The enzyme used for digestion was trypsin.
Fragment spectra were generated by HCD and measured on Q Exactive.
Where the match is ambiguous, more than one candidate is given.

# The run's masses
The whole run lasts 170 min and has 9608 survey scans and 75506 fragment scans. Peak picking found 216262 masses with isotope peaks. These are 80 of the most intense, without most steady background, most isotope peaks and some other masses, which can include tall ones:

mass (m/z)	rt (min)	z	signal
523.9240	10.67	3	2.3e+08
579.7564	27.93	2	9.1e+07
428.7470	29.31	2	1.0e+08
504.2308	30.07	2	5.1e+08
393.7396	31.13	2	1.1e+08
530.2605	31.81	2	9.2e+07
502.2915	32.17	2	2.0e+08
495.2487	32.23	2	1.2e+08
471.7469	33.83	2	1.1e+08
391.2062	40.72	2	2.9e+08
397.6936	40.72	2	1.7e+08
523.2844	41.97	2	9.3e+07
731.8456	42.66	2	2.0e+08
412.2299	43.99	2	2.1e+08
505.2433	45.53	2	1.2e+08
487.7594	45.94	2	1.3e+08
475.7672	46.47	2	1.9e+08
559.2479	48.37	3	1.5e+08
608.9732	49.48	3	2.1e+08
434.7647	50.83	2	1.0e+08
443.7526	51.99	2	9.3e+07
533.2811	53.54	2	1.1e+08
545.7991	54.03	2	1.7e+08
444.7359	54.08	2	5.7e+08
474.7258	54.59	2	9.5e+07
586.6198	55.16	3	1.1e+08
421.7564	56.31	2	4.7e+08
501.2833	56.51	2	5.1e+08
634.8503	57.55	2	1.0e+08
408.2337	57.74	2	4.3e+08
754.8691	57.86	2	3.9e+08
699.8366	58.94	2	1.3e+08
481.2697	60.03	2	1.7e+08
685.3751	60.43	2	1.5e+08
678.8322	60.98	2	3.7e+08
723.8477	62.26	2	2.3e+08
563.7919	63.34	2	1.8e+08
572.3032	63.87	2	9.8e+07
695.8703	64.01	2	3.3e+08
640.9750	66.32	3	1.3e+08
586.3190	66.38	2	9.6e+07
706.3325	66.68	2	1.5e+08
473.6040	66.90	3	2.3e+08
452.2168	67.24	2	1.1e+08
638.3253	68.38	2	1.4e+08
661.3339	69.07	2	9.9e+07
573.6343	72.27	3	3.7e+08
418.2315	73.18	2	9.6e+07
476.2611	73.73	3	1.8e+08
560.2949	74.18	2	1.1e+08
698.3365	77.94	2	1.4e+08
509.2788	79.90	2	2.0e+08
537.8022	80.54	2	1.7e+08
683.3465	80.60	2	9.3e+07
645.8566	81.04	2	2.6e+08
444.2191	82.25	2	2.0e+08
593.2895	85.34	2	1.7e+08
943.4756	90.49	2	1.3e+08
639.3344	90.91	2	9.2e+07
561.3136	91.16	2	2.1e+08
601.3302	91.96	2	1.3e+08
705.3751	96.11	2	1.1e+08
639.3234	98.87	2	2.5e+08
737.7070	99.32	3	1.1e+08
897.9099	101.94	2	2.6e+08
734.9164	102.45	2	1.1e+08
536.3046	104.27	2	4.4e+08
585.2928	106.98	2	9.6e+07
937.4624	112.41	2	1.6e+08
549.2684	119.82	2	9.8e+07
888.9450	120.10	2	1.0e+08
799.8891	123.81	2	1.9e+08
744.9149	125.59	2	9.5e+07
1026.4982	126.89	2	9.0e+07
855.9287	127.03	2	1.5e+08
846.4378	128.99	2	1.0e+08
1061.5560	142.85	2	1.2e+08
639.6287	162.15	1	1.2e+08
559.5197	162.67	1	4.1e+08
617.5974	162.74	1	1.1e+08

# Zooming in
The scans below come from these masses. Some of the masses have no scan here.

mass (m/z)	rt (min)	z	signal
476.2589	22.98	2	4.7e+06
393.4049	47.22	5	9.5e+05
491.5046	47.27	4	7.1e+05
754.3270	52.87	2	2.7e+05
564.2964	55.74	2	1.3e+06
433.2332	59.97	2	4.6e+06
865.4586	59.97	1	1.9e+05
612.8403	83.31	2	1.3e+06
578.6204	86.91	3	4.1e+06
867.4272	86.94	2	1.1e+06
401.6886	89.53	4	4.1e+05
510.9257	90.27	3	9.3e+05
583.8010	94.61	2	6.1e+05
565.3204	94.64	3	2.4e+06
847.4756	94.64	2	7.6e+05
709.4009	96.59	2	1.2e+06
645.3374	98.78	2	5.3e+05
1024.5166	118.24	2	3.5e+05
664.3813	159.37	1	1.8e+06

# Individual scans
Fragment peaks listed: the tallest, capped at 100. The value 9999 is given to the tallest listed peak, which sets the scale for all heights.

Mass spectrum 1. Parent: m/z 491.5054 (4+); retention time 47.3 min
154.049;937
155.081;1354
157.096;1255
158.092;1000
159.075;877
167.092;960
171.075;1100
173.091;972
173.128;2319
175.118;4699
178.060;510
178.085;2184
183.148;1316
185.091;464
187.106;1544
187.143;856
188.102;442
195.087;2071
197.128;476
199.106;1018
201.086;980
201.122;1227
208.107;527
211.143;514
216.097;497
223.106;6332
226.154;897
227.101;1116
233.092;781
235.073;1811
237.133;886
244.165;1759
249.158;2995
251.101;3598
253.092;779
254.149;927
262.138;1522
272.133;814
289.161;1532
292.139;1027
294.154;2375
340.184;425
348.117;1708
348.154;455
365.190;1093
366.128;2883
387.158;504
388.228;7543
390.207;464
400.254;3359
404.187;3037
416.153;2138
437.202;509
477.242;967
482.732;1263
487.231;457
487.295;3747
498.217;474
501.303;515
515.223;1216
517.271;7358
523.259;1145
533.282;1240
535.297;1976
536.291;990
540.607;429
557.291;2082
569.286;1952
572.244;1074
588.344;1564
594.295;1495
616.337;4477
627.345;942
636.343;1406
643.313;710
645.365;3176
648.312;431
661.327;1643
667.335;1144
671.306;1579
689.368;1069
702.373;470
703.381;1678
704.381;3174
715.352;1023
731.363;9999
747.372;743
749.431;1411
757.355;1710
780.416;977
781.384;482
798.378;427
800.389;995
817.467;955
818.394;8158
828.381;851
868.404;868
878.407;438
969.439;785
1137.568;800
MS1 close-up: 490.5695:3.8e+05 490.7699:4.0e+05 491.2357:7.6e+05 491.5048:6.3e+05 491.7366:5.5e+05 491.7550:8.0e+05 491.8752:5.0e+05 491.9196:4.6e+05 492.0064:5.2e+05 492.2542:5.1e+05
Fragment assignments:
400.254,y4
501.303,y5 +T
661.327,y6 +C[Carbamidomethyl]
798.378,y7 +H
1137.568,y10 +PEL
569.286,y10^2
557.291,y16^3
157.096,b2 +VG
294.154,b3 +H
365.190,b4 +A
535.297,b6 +GL
689.368,b8 +PG
643.313,y6-18
Peptide call: VGHAGLPGHPELHC[Carbamidomethyl]TPGVK
Est. probability: 90%
Not ruled out: n/a

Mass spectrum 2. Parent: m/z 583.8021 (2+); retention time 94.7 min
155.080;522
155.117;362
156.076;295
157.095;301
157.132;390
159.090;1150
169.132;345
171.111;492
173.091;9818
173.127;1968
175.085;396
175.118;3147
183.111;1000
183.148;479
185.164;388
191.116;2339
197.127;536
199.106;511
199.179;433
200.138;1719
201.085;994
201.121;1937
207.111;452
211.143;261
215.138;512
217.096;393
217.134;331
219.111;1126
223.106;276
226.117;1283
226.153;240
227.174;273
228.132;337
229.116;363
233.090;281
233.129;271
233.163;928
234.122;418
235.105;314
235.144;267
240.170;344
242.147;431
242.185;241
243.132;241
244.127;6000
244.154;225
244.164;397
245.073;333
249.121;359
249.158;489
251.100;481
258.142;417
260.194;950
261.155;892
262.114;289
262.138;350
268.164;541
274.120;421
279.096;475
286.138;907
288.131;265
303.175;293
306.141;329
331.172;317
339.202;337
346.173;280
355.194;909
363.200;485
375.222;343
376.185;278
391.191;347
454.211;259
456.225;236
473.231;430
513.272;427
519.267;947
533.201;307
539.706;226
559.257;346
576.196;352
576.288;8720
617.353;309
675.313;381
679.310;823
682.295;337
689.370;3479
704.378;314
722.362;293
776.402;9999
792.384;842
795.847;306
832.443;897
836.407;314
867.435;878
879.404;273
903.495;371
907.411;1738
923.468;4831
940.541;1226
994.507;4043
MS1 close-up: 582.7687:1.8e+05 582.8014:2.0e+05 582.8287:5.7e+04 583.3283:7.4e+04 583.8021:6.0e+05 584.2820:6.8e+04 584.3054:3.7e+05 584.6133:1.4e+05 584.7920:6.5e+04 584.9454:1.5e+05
Fragment assignments:
175.118,y1 +R
303.175,y2 +Q
519.267,y4 +CL
576.288,y5 +G
689.370,y6 +I
776.402,y7 +S
923.468,y8 +F
994.507,y9 +A
173.091,b2 +TA
244.127,b3 +A
391.191,b4 +F
559.257,y5-17
155.080,b2-18
226.117,b3-18
363.200,a4
171.111,internal IG
173.127,internal SI-28
183.111,internal SI-18
191.116,internal AF-28
201.121,internal SI
207.111,internal FS-28
217.096,internal FS-18
219.111,internal AF
235.105,internal FS
242.147,internal LQ
258.142,internal SIG
274.120,internal IGC
288.131,internal AFS-18
306.141,internal AFS
Peptide call: TAAFSIGCLQR
Est. probability: 99%
Not ruled out: n/a

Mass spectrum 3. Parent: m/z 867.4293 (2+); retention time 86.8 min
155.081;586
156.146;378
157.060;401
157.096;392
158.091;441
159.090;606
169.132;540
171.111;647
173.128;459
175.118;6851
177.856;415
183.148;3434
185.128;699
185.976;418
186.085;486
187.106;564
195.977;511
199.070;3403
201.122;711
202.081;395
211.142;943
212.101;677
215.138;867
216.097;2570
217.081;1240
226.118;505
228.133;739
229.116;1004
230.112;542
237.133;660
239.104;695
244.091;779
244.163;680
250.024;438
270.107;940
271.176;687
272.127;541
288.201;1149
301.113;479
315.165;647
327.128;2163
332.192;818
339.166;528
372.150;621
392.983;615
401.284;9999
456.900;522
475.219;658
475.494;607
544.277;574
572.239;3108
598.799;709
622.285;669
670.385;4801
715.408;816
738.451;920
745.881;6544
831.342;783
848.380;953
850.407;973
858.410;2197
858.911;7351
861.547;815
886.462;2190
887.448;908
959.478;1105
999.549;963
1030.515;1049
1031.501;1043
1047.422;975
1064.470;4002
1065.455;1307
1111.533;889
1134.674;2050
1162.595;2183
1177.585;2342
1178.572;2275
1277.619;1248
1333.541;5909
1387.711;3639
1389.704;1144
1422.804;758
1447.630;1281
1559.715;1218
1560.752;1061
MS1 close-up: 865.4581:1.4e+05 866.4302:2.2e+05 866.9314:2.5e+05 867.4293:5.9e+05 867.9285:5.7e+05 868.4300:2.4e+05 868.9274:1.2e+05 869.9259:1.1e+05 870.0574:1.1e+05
Fragment assignments:
175.118,y1 +R
288.201,y2 +L
401.284,y3 +I
670.385,y6 +GPN[Deamidated]
999.549,y9 +VTE
1162.595,y10 +Y
1277.619,y11 +D
745.881,y13^2 +GR
244.091,b2 +NE
301.113,b3 +G
572.239,b5 +RD
1064.470,b9
1333.541,b12 +GPN[Deamidated]
1559.715,b14 +IL
158.091,y1-17
271.176,y2-17
1047.422,b9-17
216.097,a2
858.410,p-18^2
858.911,p-17^2
155.081,internal GP
173.128,internal VT-28
201.122,internal VT
229.116,internal N[Deamidated]I
270.107,internal GPN[Deamidated]
Peptide call: NEGRDYVTEGPN[Deamidated]ILR
Est. probability: 99%
Not ruled out: n/a

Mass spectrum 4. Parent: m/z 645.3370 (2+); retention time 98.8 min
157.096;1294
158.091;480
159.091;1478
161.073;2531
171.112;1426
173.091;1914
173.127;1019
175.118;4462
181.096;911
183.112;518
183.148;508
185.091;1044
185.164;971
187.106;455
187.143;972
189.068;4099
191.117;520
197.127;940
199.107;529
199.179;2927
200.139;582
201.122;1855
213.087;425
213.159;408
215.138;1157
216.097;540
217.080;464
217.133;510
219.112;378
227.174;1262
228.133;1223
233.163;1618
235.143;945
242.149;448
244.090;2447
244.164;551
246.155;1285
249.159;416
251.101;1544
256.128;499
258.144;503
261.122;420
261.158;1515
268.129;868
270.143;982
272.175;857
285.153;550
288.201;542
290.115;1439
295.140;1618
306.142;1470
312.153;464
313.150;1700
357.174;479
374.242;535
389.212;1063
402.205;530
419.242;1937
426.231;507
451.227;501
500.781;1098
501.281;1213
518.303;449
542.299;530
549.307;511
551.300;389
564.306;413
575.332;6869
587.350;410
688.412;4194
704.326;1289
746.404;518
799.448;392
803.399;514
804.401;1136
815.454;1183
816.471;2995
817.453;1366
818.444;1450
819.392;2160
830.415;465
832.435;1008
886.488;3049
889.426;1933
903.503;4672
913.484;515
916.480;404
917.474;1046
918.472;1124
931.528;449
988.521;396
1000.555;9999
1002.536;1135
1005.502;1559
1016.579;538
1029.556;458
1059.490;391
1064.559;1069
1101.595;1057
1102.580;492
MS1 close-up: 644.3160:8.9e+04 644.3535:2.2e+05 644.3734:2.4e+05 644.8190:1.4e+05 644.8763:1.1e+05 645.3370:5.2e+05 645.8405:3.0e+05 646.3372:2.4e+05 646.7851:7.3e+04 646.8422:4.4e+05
Fragment assignments:
175.118,y1 +R
288.201,y2 +L
419.242,y3 +M
575.332,y5 +GV
688.412,y6 +I
816.471,y7 +Q
903.503,y8 +S
1000.555,y9 +P
500.781,y9^2
1101.595,y10 +T
551.300,y10^2
189.068,b2 +GM
290.115,b3 +T
158.091,y1-17
501.281,y4-17
799.448,y7-17
542.299,y10-18^2
161.073,a2
157.096,internal GV
171.112,internal IG
181.096,internal TP-18
185.091,internal PS
199.107,internal TP
216.097,internal SQ
242.149,internal QI
295.140,internal PSQ-18
313.150,internal PSQ
426.231,internal PSQI
Peptide call: GMTPSQIGVMLR
Est. probability: 99%
Not ruled out: n/a

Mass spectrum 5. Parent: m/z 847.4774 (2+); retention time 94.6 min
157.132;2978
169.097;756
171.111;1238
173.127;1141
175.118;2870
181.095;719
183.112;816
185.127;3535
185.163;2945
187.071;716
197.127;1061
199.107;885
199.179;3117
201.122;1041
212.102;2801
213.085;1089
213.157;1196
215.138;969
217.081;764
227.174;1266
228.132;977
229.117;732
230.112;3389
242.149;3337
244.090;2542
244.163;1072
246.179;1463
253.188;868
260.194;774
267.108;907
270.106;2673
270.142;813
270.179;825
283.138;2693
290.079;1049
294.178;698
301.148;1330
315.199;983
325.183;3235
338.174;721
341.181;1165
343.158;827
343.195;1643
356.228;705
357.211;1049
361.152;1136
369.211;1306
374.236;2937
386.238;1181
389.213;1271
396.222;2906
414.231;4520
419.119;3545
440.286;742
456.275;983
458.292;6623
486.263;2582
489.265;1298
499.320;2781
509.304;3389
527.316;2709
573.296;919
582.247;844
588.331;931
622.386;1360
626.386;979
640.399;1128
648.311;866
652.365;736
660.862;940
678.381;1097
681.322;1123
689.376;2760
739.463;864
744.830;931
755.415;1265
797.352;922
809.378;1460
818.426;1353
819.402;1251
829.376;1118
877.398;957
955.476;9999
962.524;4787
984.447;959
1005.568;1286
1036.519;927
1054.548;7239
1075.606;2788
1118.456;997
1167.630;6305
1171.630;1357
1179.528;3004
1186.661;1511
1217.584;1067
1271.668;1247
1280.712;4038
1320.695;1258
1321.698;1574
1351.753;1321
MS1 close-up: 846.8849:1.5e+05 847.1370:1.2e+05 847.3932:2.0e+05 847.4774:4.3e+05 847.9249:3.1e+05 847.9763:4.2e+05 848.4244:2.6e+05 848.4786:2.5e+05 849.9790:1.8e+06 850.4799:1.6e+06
Fragment assignments:
246.179,y2 +VK
374.236,y3 +Q
489.265,y4 +D
588.331,y5 +V
689.376,y6 +T
818.426,y7 +E
955.476,y8 +H
1054.548,y9 +V
1167.630,y10 +L
1280.712,y11 +L
1351.753,y12 +A
755.415,y14^2 +GT
185.127,b2 +LA
242.149,b3 +G
343.195,b4 +T
414.231,b5 +A
527.316,b6 +L
640.399,b7 +L
739.463,b8 +V
1005.568,b10 +HE
1320.695,b13 +TVD
660.862,b13^2
356.228,y3-18
357.211,y3-17
325.183,b4-18
396.222,b5-18
509.304,b6-18
622.386,b7-18
157.132,a2
315.199,a4
386.238,a5
499.320,a6
173.127,internal TV-28
183.112,internal TV-18
185.163,internal LV-28
199.179,internal LL-28
201.122,internal TV
212.102,internal AGT-18
213.157,internal LV
227.174,internal LL
228.132,internal QV
230.112,internal AGT
244.090,internal DQ
267.108,internal HE
301.148,internal AGTA
343.158,internal VDQ
1321.698,b13 13C
Peptide call: LAGTALLVHETVDQVK
Est. probability: 99%
Not ruled out: n/a

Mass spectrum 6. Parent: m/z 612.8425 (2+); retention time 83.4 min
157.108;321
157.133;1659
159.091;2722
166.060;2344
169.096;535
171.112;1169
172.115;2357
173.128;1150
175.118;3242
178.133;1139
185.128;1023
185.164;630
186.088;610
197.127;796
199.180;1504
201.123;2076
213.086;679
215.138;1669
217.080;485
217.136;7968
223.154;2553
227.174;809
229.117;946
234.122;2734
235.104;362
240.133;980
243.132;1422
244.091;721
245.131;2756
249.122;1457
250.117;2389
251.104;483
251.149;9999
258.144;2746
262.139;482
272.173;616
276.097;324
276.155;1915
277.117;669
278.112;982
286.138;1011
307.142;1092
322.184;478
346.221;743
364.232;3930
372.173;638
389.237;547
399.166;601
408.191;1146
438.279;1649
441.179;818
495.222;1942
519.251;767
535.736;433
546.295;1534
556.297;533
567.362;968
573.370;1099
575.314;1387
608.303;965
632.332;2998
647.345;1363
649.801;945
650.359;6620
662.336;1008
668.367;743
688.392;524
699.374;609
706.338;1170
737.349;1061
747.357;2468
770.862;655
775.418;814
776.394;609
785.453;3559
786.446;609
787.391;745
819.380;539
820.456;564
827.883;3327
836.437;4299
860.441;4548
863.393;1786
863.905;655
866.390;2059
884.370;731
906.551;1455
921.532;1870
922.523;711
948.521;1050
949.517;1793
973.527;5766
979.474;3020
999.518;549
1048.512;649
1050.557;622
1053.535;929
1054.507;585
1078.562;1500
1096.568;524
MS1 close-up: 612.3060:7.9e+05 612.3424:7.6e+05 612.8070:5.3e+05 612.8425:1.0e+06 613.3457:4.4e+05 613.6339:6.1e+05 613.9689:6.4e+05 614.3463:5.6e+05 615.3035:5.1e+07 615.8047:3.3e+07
Fragment assignments:
175.118,y1 +R
519.251,y5
632.332,y6 +L
747.357,y7 +D
860.441,y8 +I
973.527,y9 +L
251.149,b2 +LH
364.232,b3 +L
157.108,y1-18
346.221,b3-18
223.154,a2
Peptide call: LHLIDLAGSER as its M+1 isotope
Est. probability: 99%
Not ruled out: n/a

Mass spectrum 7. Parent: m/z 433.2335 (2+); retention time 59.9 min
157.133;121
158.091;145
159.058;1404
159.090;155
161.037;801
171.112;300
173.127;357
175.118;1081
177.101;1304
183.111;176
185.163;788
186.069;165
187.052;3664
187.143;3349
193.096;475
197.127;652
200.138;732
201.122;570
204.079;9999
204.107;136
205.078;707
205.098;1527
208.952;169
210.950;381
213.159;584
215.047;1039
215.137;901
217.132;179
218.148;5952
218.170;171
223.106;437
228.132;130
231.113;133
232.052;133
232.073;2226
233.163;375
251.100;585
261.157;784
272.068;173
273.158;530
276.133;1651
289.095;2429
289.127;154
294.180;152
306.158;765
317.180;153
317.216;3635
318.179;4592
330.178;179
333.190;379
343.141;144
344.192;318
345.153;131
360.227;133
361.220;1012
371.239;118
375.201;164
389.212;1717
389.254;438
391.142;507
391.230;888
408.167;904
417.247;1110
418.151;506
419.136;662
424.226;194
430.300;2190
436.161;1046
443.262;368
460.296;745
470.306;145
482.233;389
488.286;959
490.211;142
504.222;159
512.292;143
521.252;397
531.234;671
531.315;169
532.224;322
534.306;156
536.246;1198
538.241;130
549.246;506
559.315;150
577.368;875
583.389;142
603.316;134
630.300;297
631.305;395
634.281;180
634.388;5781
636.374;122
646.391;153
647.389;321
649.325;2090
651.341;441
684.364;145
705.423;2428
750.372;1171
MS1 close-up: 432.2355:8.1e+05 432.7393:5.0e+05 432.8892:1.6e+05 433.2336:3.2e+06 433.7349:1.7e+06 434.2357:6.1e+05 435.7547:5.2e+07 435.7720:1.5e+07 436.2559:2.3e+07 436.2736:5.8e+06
Fragment assignments:
218.148,y2 +AK
317.216,y3 +V
430.300,y4 +L
577.368,y5 +F
634.388,y6 +G
705.423,y7 +A
232.073,b2 +C[Carbamidomethyl]A
289.095,b3 +G
436.161,b4 +F
549.246,b5 +L
200.138,y2-18
201.122,y2-17
418.151,b4-18
531.234,b5-18
630.300,b6-18
204.079,a2
408.167,a4
521.252,a5
424.226,p-18^2
171.112,internal VA
177.101,internal GF-28
185.163,internal LV-28
205.098,internal GF
213.159,internal LV
233.163,internal FL-28
261.157,internal FL
276.133,internal AGF
318.179,internal GFL
360.227,internal FLV
417.247,internal GFLV
Peptide call: C[Carbamidomethyl]AGFLVAK
Est. probability: 99%
Not ruled out: n/a

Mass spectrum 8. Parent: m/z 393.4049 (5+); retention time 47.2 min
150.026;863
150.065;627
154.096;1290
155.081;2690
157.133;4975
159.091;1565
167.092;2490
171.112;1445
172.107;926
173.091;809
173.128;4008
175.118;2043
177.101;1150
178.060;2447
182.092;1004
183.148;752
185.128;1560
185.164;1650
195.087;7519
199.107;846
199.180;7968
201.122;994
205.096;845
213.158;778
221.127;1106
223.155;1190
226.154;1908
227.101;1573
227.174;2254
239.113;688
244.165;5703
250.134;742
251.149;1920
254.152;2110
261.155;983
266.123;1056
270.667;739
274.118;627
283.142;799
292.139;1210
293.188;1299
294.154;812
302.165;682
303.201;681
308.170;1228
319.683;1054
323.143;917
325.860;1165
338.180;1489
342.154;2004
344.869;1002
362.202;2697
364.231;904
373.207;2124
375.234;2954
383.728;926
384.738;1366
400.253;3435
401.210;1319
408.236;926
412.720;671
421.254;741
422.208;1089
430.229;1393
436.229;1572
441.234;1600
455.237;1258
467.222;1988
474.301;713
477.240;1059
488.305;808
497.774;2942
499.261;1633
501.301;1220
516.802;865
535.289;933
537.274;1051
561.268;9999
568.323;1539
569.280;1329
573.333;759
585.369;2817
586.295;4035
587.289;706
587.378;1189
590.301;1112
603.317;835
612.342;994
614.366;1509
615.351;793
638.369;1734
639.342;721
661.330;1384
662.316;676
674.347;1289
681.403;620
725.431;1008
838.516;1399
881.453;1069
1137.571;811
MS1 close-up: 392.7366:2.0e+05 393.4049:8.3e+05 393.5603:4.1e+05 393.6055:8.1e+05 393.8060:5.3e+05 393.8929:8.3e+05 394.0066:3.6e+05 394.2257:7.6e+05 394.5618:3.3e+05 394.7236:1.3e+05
The same neutral mass as scan 1, in a different charge state and at about the same time. The peaks in common include scan 1's b3, b6, y4, y5, y6, y10 and y10^2.
Fragment assignments:
303.201,y3 +GVK
400.253,y4 +P
501.301,y5 +T
661.330,y6 +C[Carbamidomethyl]
1137.571,y10
569.280,y10^2
294.154,b3 +VGH
422.208,b5 +AG
535.289,b6 +L
Peptide call: VGHAGLPGHPELHC[Carbamidomethyl]TPGVK
Est. probability: 90%
Not ruled out: n/a

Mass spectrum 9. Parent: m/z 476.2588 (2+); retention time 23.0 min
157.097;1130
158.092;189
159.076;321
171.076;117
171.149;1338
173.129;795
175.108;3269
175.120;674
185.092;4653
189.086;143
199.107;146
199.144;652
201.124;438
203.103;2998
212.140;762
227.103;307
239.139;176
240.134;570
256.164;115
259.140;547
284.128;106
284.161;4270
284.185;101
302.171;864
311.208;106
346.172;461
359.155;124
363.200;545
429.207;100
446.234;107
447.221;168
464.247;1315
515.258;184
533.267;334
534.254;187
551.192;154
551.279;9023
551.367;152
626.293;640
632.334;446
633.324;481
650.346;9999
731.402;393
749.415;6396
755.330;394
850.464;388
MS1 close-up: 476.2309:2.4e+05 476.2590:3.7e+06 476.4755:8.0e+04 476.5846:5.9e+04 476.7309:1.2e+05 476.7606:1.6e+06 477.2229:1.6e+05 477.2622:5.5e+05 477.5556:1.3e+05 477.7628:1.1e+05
Fragment assignments:
175.120,y1 +R
363.200,y3 +ST
464.247,y4 +T
551.279,y5 +S
650.346,y6 +V
749.415,y7 +V
850.464,y8 +T
203.103,b2 +TT
302.171,b3 +V
158.092,y1-17
259.140,y2-17
346.172,y3-17
446.234,y4-18
447.221,y4-17
533.267,y5-18
534.254,y5-17
632.334,y6-18
633.324,y6-17
731.402,y7-18
185.092,b2-18
284.161,b3-18
175.108,a2
171.076,internal ST-18
171.149,internal VV-28
173.129,internal TV-28
189.086,internal ST
199.144,internal VV
201.124,internal TV
Peptide call: TTVVSTSTR
Est. probability: 99%
Not ruled out: n/a

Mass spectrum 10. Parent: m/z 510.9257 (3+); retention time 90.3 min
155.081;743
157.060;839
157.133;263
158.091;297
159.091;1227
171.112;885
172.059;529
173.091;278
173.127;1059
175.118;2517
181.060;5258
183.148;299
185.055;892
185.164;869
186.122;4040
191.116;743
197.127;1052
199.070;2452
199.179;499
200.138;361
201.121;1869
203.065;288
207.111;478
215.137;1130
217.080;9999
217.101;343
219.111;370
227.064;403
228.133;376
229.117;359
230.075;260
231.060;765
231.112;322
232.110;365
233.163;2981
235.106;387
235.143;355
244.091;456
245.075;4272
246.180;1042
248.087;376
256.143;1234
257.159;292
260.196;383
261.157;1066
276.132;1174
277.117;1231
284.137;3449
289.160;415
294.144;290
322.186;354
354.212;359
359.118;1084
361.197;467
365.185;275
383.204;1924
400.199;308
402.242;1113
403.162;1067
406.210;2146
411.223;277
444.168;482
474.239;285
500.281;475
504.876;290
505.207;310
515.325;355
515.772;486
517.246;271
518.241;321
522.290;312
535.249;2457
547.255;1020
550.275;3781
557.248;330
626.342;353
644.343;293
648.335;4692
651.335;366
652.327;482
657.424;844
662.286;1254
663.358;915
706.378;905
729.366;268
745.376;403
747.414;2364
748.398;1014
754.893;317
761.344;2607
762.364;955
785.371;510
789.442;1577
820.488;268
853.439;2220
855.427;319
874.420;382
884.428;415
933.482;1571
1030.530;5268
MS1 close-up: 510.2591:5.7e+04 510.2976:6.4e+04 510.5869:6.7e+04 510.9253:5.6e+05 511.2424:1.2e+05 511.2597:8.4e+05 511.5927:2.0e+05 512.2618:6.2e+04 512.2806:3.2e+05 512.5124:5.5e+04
Fragment assignments: none made
Peptide call: no reliable match

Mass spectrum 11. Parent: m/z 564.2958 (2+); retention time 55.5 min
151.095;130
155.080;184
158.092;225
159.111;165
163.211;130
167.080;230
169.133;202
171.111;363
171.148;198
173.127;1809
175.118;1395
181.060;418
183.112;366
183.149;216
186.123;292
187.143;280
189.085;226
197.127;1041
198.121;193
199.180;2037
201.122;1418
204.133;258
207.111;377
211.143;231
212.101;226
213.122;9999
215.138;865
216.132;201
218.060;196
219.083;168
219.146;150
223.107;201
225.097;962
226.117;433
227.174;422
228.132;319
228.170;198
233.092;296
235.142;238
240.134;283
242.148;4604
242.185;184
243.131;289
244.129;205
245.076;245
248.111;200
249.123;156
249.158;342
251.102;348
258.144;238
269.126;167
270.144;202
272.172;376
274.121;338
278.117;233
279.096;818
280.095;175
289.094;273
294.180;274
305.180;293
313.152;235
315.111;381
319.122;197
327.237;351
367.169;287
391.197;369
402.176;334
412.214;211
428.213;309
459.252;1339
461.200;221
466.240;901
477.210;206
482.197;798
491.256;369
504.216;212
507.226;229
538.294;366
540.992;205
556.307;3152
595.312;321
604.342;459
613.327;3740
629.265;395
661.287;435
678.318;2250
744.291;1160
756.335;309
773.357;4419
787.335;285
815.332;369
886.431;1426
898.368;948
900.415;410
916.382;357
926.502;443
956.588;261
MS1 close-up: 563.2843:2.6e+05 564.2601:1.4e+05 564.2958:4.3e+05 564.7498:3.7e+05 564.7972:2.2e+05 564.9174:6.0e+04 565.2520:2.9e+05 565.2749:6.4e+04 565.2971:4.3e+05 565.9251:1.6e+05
Fragment assignments:
204.133,y2 +GK
305.180,y3 +T
459.252,y5 +PG
556.307,y6 +P
613.327,y7 +G
773.357,y8 +C[Carbamidomethyl]
242.148,b3 +GAL
186.123,y2-18
538.294,y6-18
270.144,y6-17^2
595.312,y7-18
756.335,y8-17
491.256,y10-18^2
315.111,internal C[Carbamidomethyl]GP
Peptide call: GALLC[Carbamidomethyl]GPPGTGK
Est. probability: 98%
Not ruled out: n/a

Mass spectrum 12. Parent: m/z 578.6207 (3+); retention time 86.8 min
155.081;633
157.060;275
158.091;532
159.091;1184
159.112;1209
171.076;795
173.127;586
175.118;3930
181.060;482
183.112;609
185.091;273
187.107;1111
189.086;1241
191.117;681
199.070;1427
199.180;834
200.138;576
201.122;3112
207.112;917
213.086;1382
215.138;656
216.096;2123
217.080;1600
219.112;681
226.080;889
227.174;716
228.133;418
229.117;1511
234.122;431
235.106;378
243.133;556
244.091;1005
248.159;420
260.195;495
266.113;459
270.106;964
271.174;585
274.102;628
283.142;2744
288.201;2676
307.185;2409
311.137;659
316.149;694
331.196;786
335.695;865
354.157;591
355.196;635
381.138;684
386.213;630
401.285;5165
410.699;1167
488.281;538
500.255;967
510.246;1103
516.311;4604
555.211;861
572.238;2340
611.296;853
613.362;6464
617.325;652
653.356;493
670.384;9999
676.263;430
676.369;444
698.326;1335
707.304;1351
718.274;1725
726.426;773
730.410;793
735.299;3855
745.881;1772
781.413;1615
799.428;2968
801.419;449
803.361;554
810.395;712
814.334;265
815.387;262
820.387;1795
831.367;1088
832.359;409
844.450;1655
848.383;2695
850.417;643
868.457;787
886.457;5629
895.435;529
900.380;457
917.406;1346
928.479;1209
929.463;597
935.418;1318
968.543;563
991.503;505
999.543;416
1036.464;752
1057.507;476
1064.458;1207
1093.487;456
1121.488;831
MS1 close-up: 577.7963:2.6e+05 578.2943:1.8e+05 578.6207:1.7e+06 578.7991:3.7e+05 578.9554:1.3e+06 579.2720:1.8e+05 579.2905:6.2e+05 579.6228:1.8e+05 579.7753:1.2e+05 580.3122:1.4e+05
Same neutral mass as scan 3, in a different charge state and at about the same time. The peaks in common include that scan's b5, b9, y1, y2, y3, y6, y9 and y13^2.
Fragment assignments:
175.118,y1 +R
288.201,y2 +L
401.285,y3 +I
516.311,y4 +N[Deamidated]
613.362,y5 +P
307.185,y5^2
670.384,y6 +G
335.695,y6^2
799.428,y7 +E
999.543,y9 +VT
745.881,y13^2
810.395,y14^2 +E
244.091,b2 +NE
572.238,b5 +GRD
735.299,b6 +Y
935.418,b8 +VT
1064.458,b9 +E
1121.488,b10 +G
158.091,y1-17
271.174,y2-17
653.356,y6-17
781.413,y7-18
226.080,b2-18
555.211,b5-17
718.274,b6-17
917.406,b8-18
216.096,a2
707.304,a6
1036.464,a9
1093.487,a10
155.081,internal GP
173.127,internal VT-28
183.112,internal VT-18
185.091,internal PN[Deamidated]-28
199.180,internal IL-28
201.122,internal VT
213.086,internal PN[Deamidated]
227.174,internal IL
229.117,internal N[Deamidated]I
270.106,internal GPN[Deamidated]
Peptide call: NEGRDYVTEGPN[Deamidated]ILR
Est. probability: 99%
Not ruled out: n/a

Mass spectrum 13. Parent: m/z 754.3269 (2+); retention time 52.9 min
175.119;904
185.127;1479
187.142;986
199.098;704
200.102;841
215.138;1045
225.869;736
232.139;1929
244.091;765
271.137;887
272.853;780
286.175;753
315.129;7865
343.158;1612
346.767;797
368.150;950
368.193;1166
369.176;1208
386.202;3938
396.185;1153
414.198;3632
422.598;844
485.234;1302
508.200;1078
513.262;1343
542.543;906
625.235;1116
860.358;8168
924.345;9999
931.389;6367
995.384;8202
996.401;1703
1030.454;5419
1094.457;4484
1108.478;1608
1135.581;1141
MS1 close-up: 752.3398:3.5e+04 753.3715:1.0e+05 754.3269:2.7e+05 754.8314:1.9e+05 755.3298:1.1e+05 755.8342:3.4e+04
Fragment assignments:
175.119,y1 +R
232.139,y2 +G
625.235,y5 +MM[Oxidation]D
924.345,y8 +PSD
995.384,y9 +A
1094.457,y10 +V
200.102,b3 +AGA
315.129,b4 +D
414.198,b5 +V
513.262,b6 +V
860.358,y8-64
931.389,y9-64
1030.454,y10-64
396.185,b5-18
386.202,a5
244.091,internal GAD
343.158,internal GADV
Peptide call: AGADVVAPSDMM[Oxidation]DGR
Est. probability: 50%
Not ruled out: AGADVVAPSDM[Oxidation]MDGR (50%)
Too few site-determining ions to place the modification firmly.

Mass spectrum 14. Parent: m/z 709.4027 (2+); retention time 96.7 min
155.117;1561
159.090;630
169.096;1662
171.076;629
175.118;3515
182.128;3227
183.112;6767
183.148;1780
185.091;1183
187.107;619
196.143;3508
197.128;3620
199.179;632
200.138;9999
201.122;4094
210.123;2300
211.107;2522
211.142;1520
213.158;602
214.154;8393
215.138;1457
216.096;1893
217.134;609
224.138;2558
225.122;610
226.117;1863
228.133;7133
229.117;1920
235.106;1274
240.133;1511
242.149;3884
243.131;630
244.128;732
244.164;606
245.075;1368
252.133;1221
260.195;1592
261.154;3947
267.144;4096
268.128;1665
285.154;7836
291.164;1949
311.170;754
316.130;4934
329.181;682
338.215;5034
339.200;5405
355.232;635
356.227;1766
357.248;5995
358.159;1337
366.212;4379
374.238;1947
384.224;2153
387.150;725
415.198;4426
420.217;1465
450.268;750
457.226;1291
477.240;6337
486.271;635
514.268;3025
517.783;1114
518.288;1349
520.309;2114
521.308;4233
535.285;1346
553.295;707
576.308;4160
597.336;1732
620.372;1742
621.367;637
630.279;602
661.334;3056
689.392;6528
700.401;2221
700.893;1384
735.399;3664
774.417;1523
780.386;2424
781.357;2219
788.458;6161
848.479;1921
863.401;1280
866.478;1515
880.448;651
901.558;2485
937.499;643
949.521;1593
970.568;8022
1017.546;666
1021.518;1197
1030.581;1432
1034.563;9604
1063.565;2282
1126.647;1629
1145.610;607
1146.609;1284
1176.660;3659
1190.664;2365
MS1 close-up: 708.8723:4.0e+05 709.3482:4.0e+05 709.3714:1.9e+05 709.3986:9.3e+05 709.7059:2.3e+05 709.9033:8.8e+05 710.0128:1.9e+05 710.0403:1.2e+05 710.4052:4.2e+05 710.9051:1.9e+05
Fragment assignments:
261.154,y2 +NK
374.238,y3 +L
521.308,y4 +F
620.372,y5 +V
866.478,y7 +M[Oxidation]V
937.499,y8 +A
1034.563,y9 +P
517.783,y9^2
1190.664,y11 +GV
228.133,b2 +QV
285.154,b3 +G
384.224,b4 +V
244.128,y2-17
356.227,y3-18
970.568,y9-64
1017.546,y9-17
210.123,b2-18
211.107,b2-17
267.144,b3-18
268.128,b3-17
366.212,b4-18
535.285,b6-17
880.448,b9-17
200.138,a2
316.130,internal PAM[Oxidation]
415.198,internal VPAM[Oxidation]
514.268,internal PAM[Oxidation]VV
661.334,internal PAM[Oxidation]VVF
518.288,y9^2 13C
Peptide call: QVGVPAM[Oxidation]VVFLNK
Est. probability: 90%
Not ruled out: n/a

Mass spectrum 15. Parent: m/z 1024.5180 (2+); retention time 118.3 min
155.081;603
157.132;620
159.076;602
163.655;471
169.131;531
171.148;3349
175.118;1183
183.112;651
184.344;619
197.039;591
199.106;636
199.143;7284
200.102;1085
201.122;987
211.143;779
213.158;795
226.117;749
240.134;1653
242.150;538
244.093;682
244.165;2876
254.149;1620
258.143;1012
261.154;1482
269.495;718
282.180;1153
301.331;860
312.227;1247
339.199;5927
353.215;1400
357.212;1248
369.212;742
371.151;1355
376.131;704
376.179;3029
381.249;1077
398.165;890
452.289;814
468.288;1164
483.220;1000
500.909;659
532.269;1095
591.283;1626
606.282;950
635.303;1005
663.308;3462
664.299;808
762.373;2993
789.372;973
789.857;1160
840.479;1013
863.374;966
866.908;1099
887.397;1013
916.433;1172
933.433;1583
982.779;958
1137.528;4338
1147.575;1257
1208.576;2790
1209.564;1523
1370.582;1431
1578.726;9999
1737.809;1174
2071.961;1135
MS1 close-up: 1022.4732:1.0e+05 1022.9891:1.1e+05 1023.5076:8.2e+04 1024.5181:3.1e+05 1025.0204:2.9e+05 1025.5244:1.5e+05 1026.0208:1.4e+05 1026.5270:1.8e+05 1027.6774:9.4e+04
Fragment assignments:
261.154,y2 +NK
376.179,y3 +N[Deamidated]
532.269,y5 +GV
663.308,y6 +M
762.373,y7 +V
1137.528,y10 +PMF
1208.576,y11 +A
1578.726,y15
789.857,y15^2
199.143,b2 +VV
312.227,b3 +I
916.433,y18-18^2
381.249,b4-18
452.289,b5-18
171.148,a2
159.076,internal SA
183.112,internal IS-18
201.122,internal IS
213.158,internal VI
369.212,internal ISAP
371.151,internal PSAD
Peptide call: VVISAPSADAPMFVMGVN[Deamidated]NK
Est. probability: 95%
Not ruled out: n/a

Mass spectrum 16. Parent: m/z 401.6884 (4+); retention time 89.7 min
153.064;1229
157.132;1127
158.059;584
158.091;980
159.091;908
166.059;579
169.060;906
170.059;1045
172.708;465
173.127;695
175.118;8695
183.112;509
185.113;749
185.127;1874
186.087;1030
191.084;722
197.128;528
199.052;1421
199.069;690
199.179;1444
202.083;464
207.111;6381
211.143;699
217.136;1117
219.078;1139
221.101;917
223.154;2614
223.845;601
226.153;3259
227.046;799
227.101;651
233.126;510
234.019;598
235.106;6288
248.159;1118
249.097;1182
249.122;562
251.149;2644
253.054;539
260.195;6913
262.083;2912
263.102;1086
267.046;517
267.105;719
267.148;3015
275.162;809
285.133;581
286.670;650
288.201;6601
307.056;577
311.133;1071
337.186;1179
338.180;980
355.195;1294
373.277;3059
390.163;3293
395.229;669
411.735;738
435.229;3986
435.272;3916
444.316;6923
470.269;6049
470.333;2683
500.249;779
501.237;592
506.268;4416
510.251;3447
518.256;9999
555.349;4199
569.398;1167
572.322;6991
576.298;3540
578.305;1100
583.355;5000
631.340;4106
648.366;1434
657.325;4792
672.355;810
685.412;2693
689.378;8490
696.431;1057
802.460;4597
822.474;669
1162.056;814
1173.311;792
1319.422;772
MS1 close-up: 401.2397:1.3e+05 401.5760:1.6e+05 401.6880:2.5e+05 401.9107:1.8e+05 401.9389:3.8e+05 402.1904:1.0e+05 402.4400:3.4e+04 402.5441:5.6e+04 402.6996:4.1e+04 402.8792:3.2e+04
Fragment assignments:
175.118,y1 +R
288.201,y2 +L
435.272,y3 +F
572.322,y4 +H
286.670,y4^2
685.412,y5 +L
822.474,y6 +H
411.735,y6^2
262.083,b2 +TC[Carbamidomethyl]
158.091,y1-17
Peptide call: TC[Carbamidomethyl]ENM[Oxidation]EHLHFLR as its M+1 isotope
Est. probability: 90%
Not ruled out: n/a

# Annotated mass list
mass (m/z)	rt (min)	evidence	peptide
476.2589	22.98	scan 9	TTVVSTSTR
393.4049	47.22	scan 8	VGHAGLPGHPELHC[Carbamidomethyl]TPGVK
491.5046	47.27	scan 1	VGHAGLPGHPELHC[Carbamidomethyl]TPGVK
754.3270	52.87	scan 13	AGADVVAPSDMM[Oxidation]DGR (site uncertain)
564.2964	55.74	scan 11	GALLC[Carbamidomethyl]GPPGTGK
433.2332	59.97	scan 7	C[Carbamidomethyl]AGFLVAK
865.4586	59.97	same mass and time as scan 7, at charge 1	C[Carbamidomethyl]AGFLVAK
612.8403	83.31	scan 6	LHLIDLAGSER as its M+1 isotope
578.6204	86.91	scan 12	NEGRDYVTEGPN[Deamidated]ILR
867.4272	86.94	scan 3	NEGRDYVTEGPN[Deamidated]ILR
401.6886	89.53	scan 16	TC[Carbamidomethyl]ENM[Oxidation]EHLHFLR as its M+1 isotope
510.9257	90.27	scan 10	unknown
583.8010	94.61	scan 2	TAAFSIGCLQR
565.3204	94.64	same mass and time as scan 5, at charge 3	LAGTALLVHETVDQVK
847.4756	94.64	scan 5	LAGTALLVHETVDQVK
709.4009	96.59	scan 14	QVGVPAM[Oxidation]VVFLNK
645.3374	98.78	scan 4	GMTPSQIGVMLR
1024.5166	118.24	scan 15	VVISAPSADAPMFVMGVN[Deamidated]NK
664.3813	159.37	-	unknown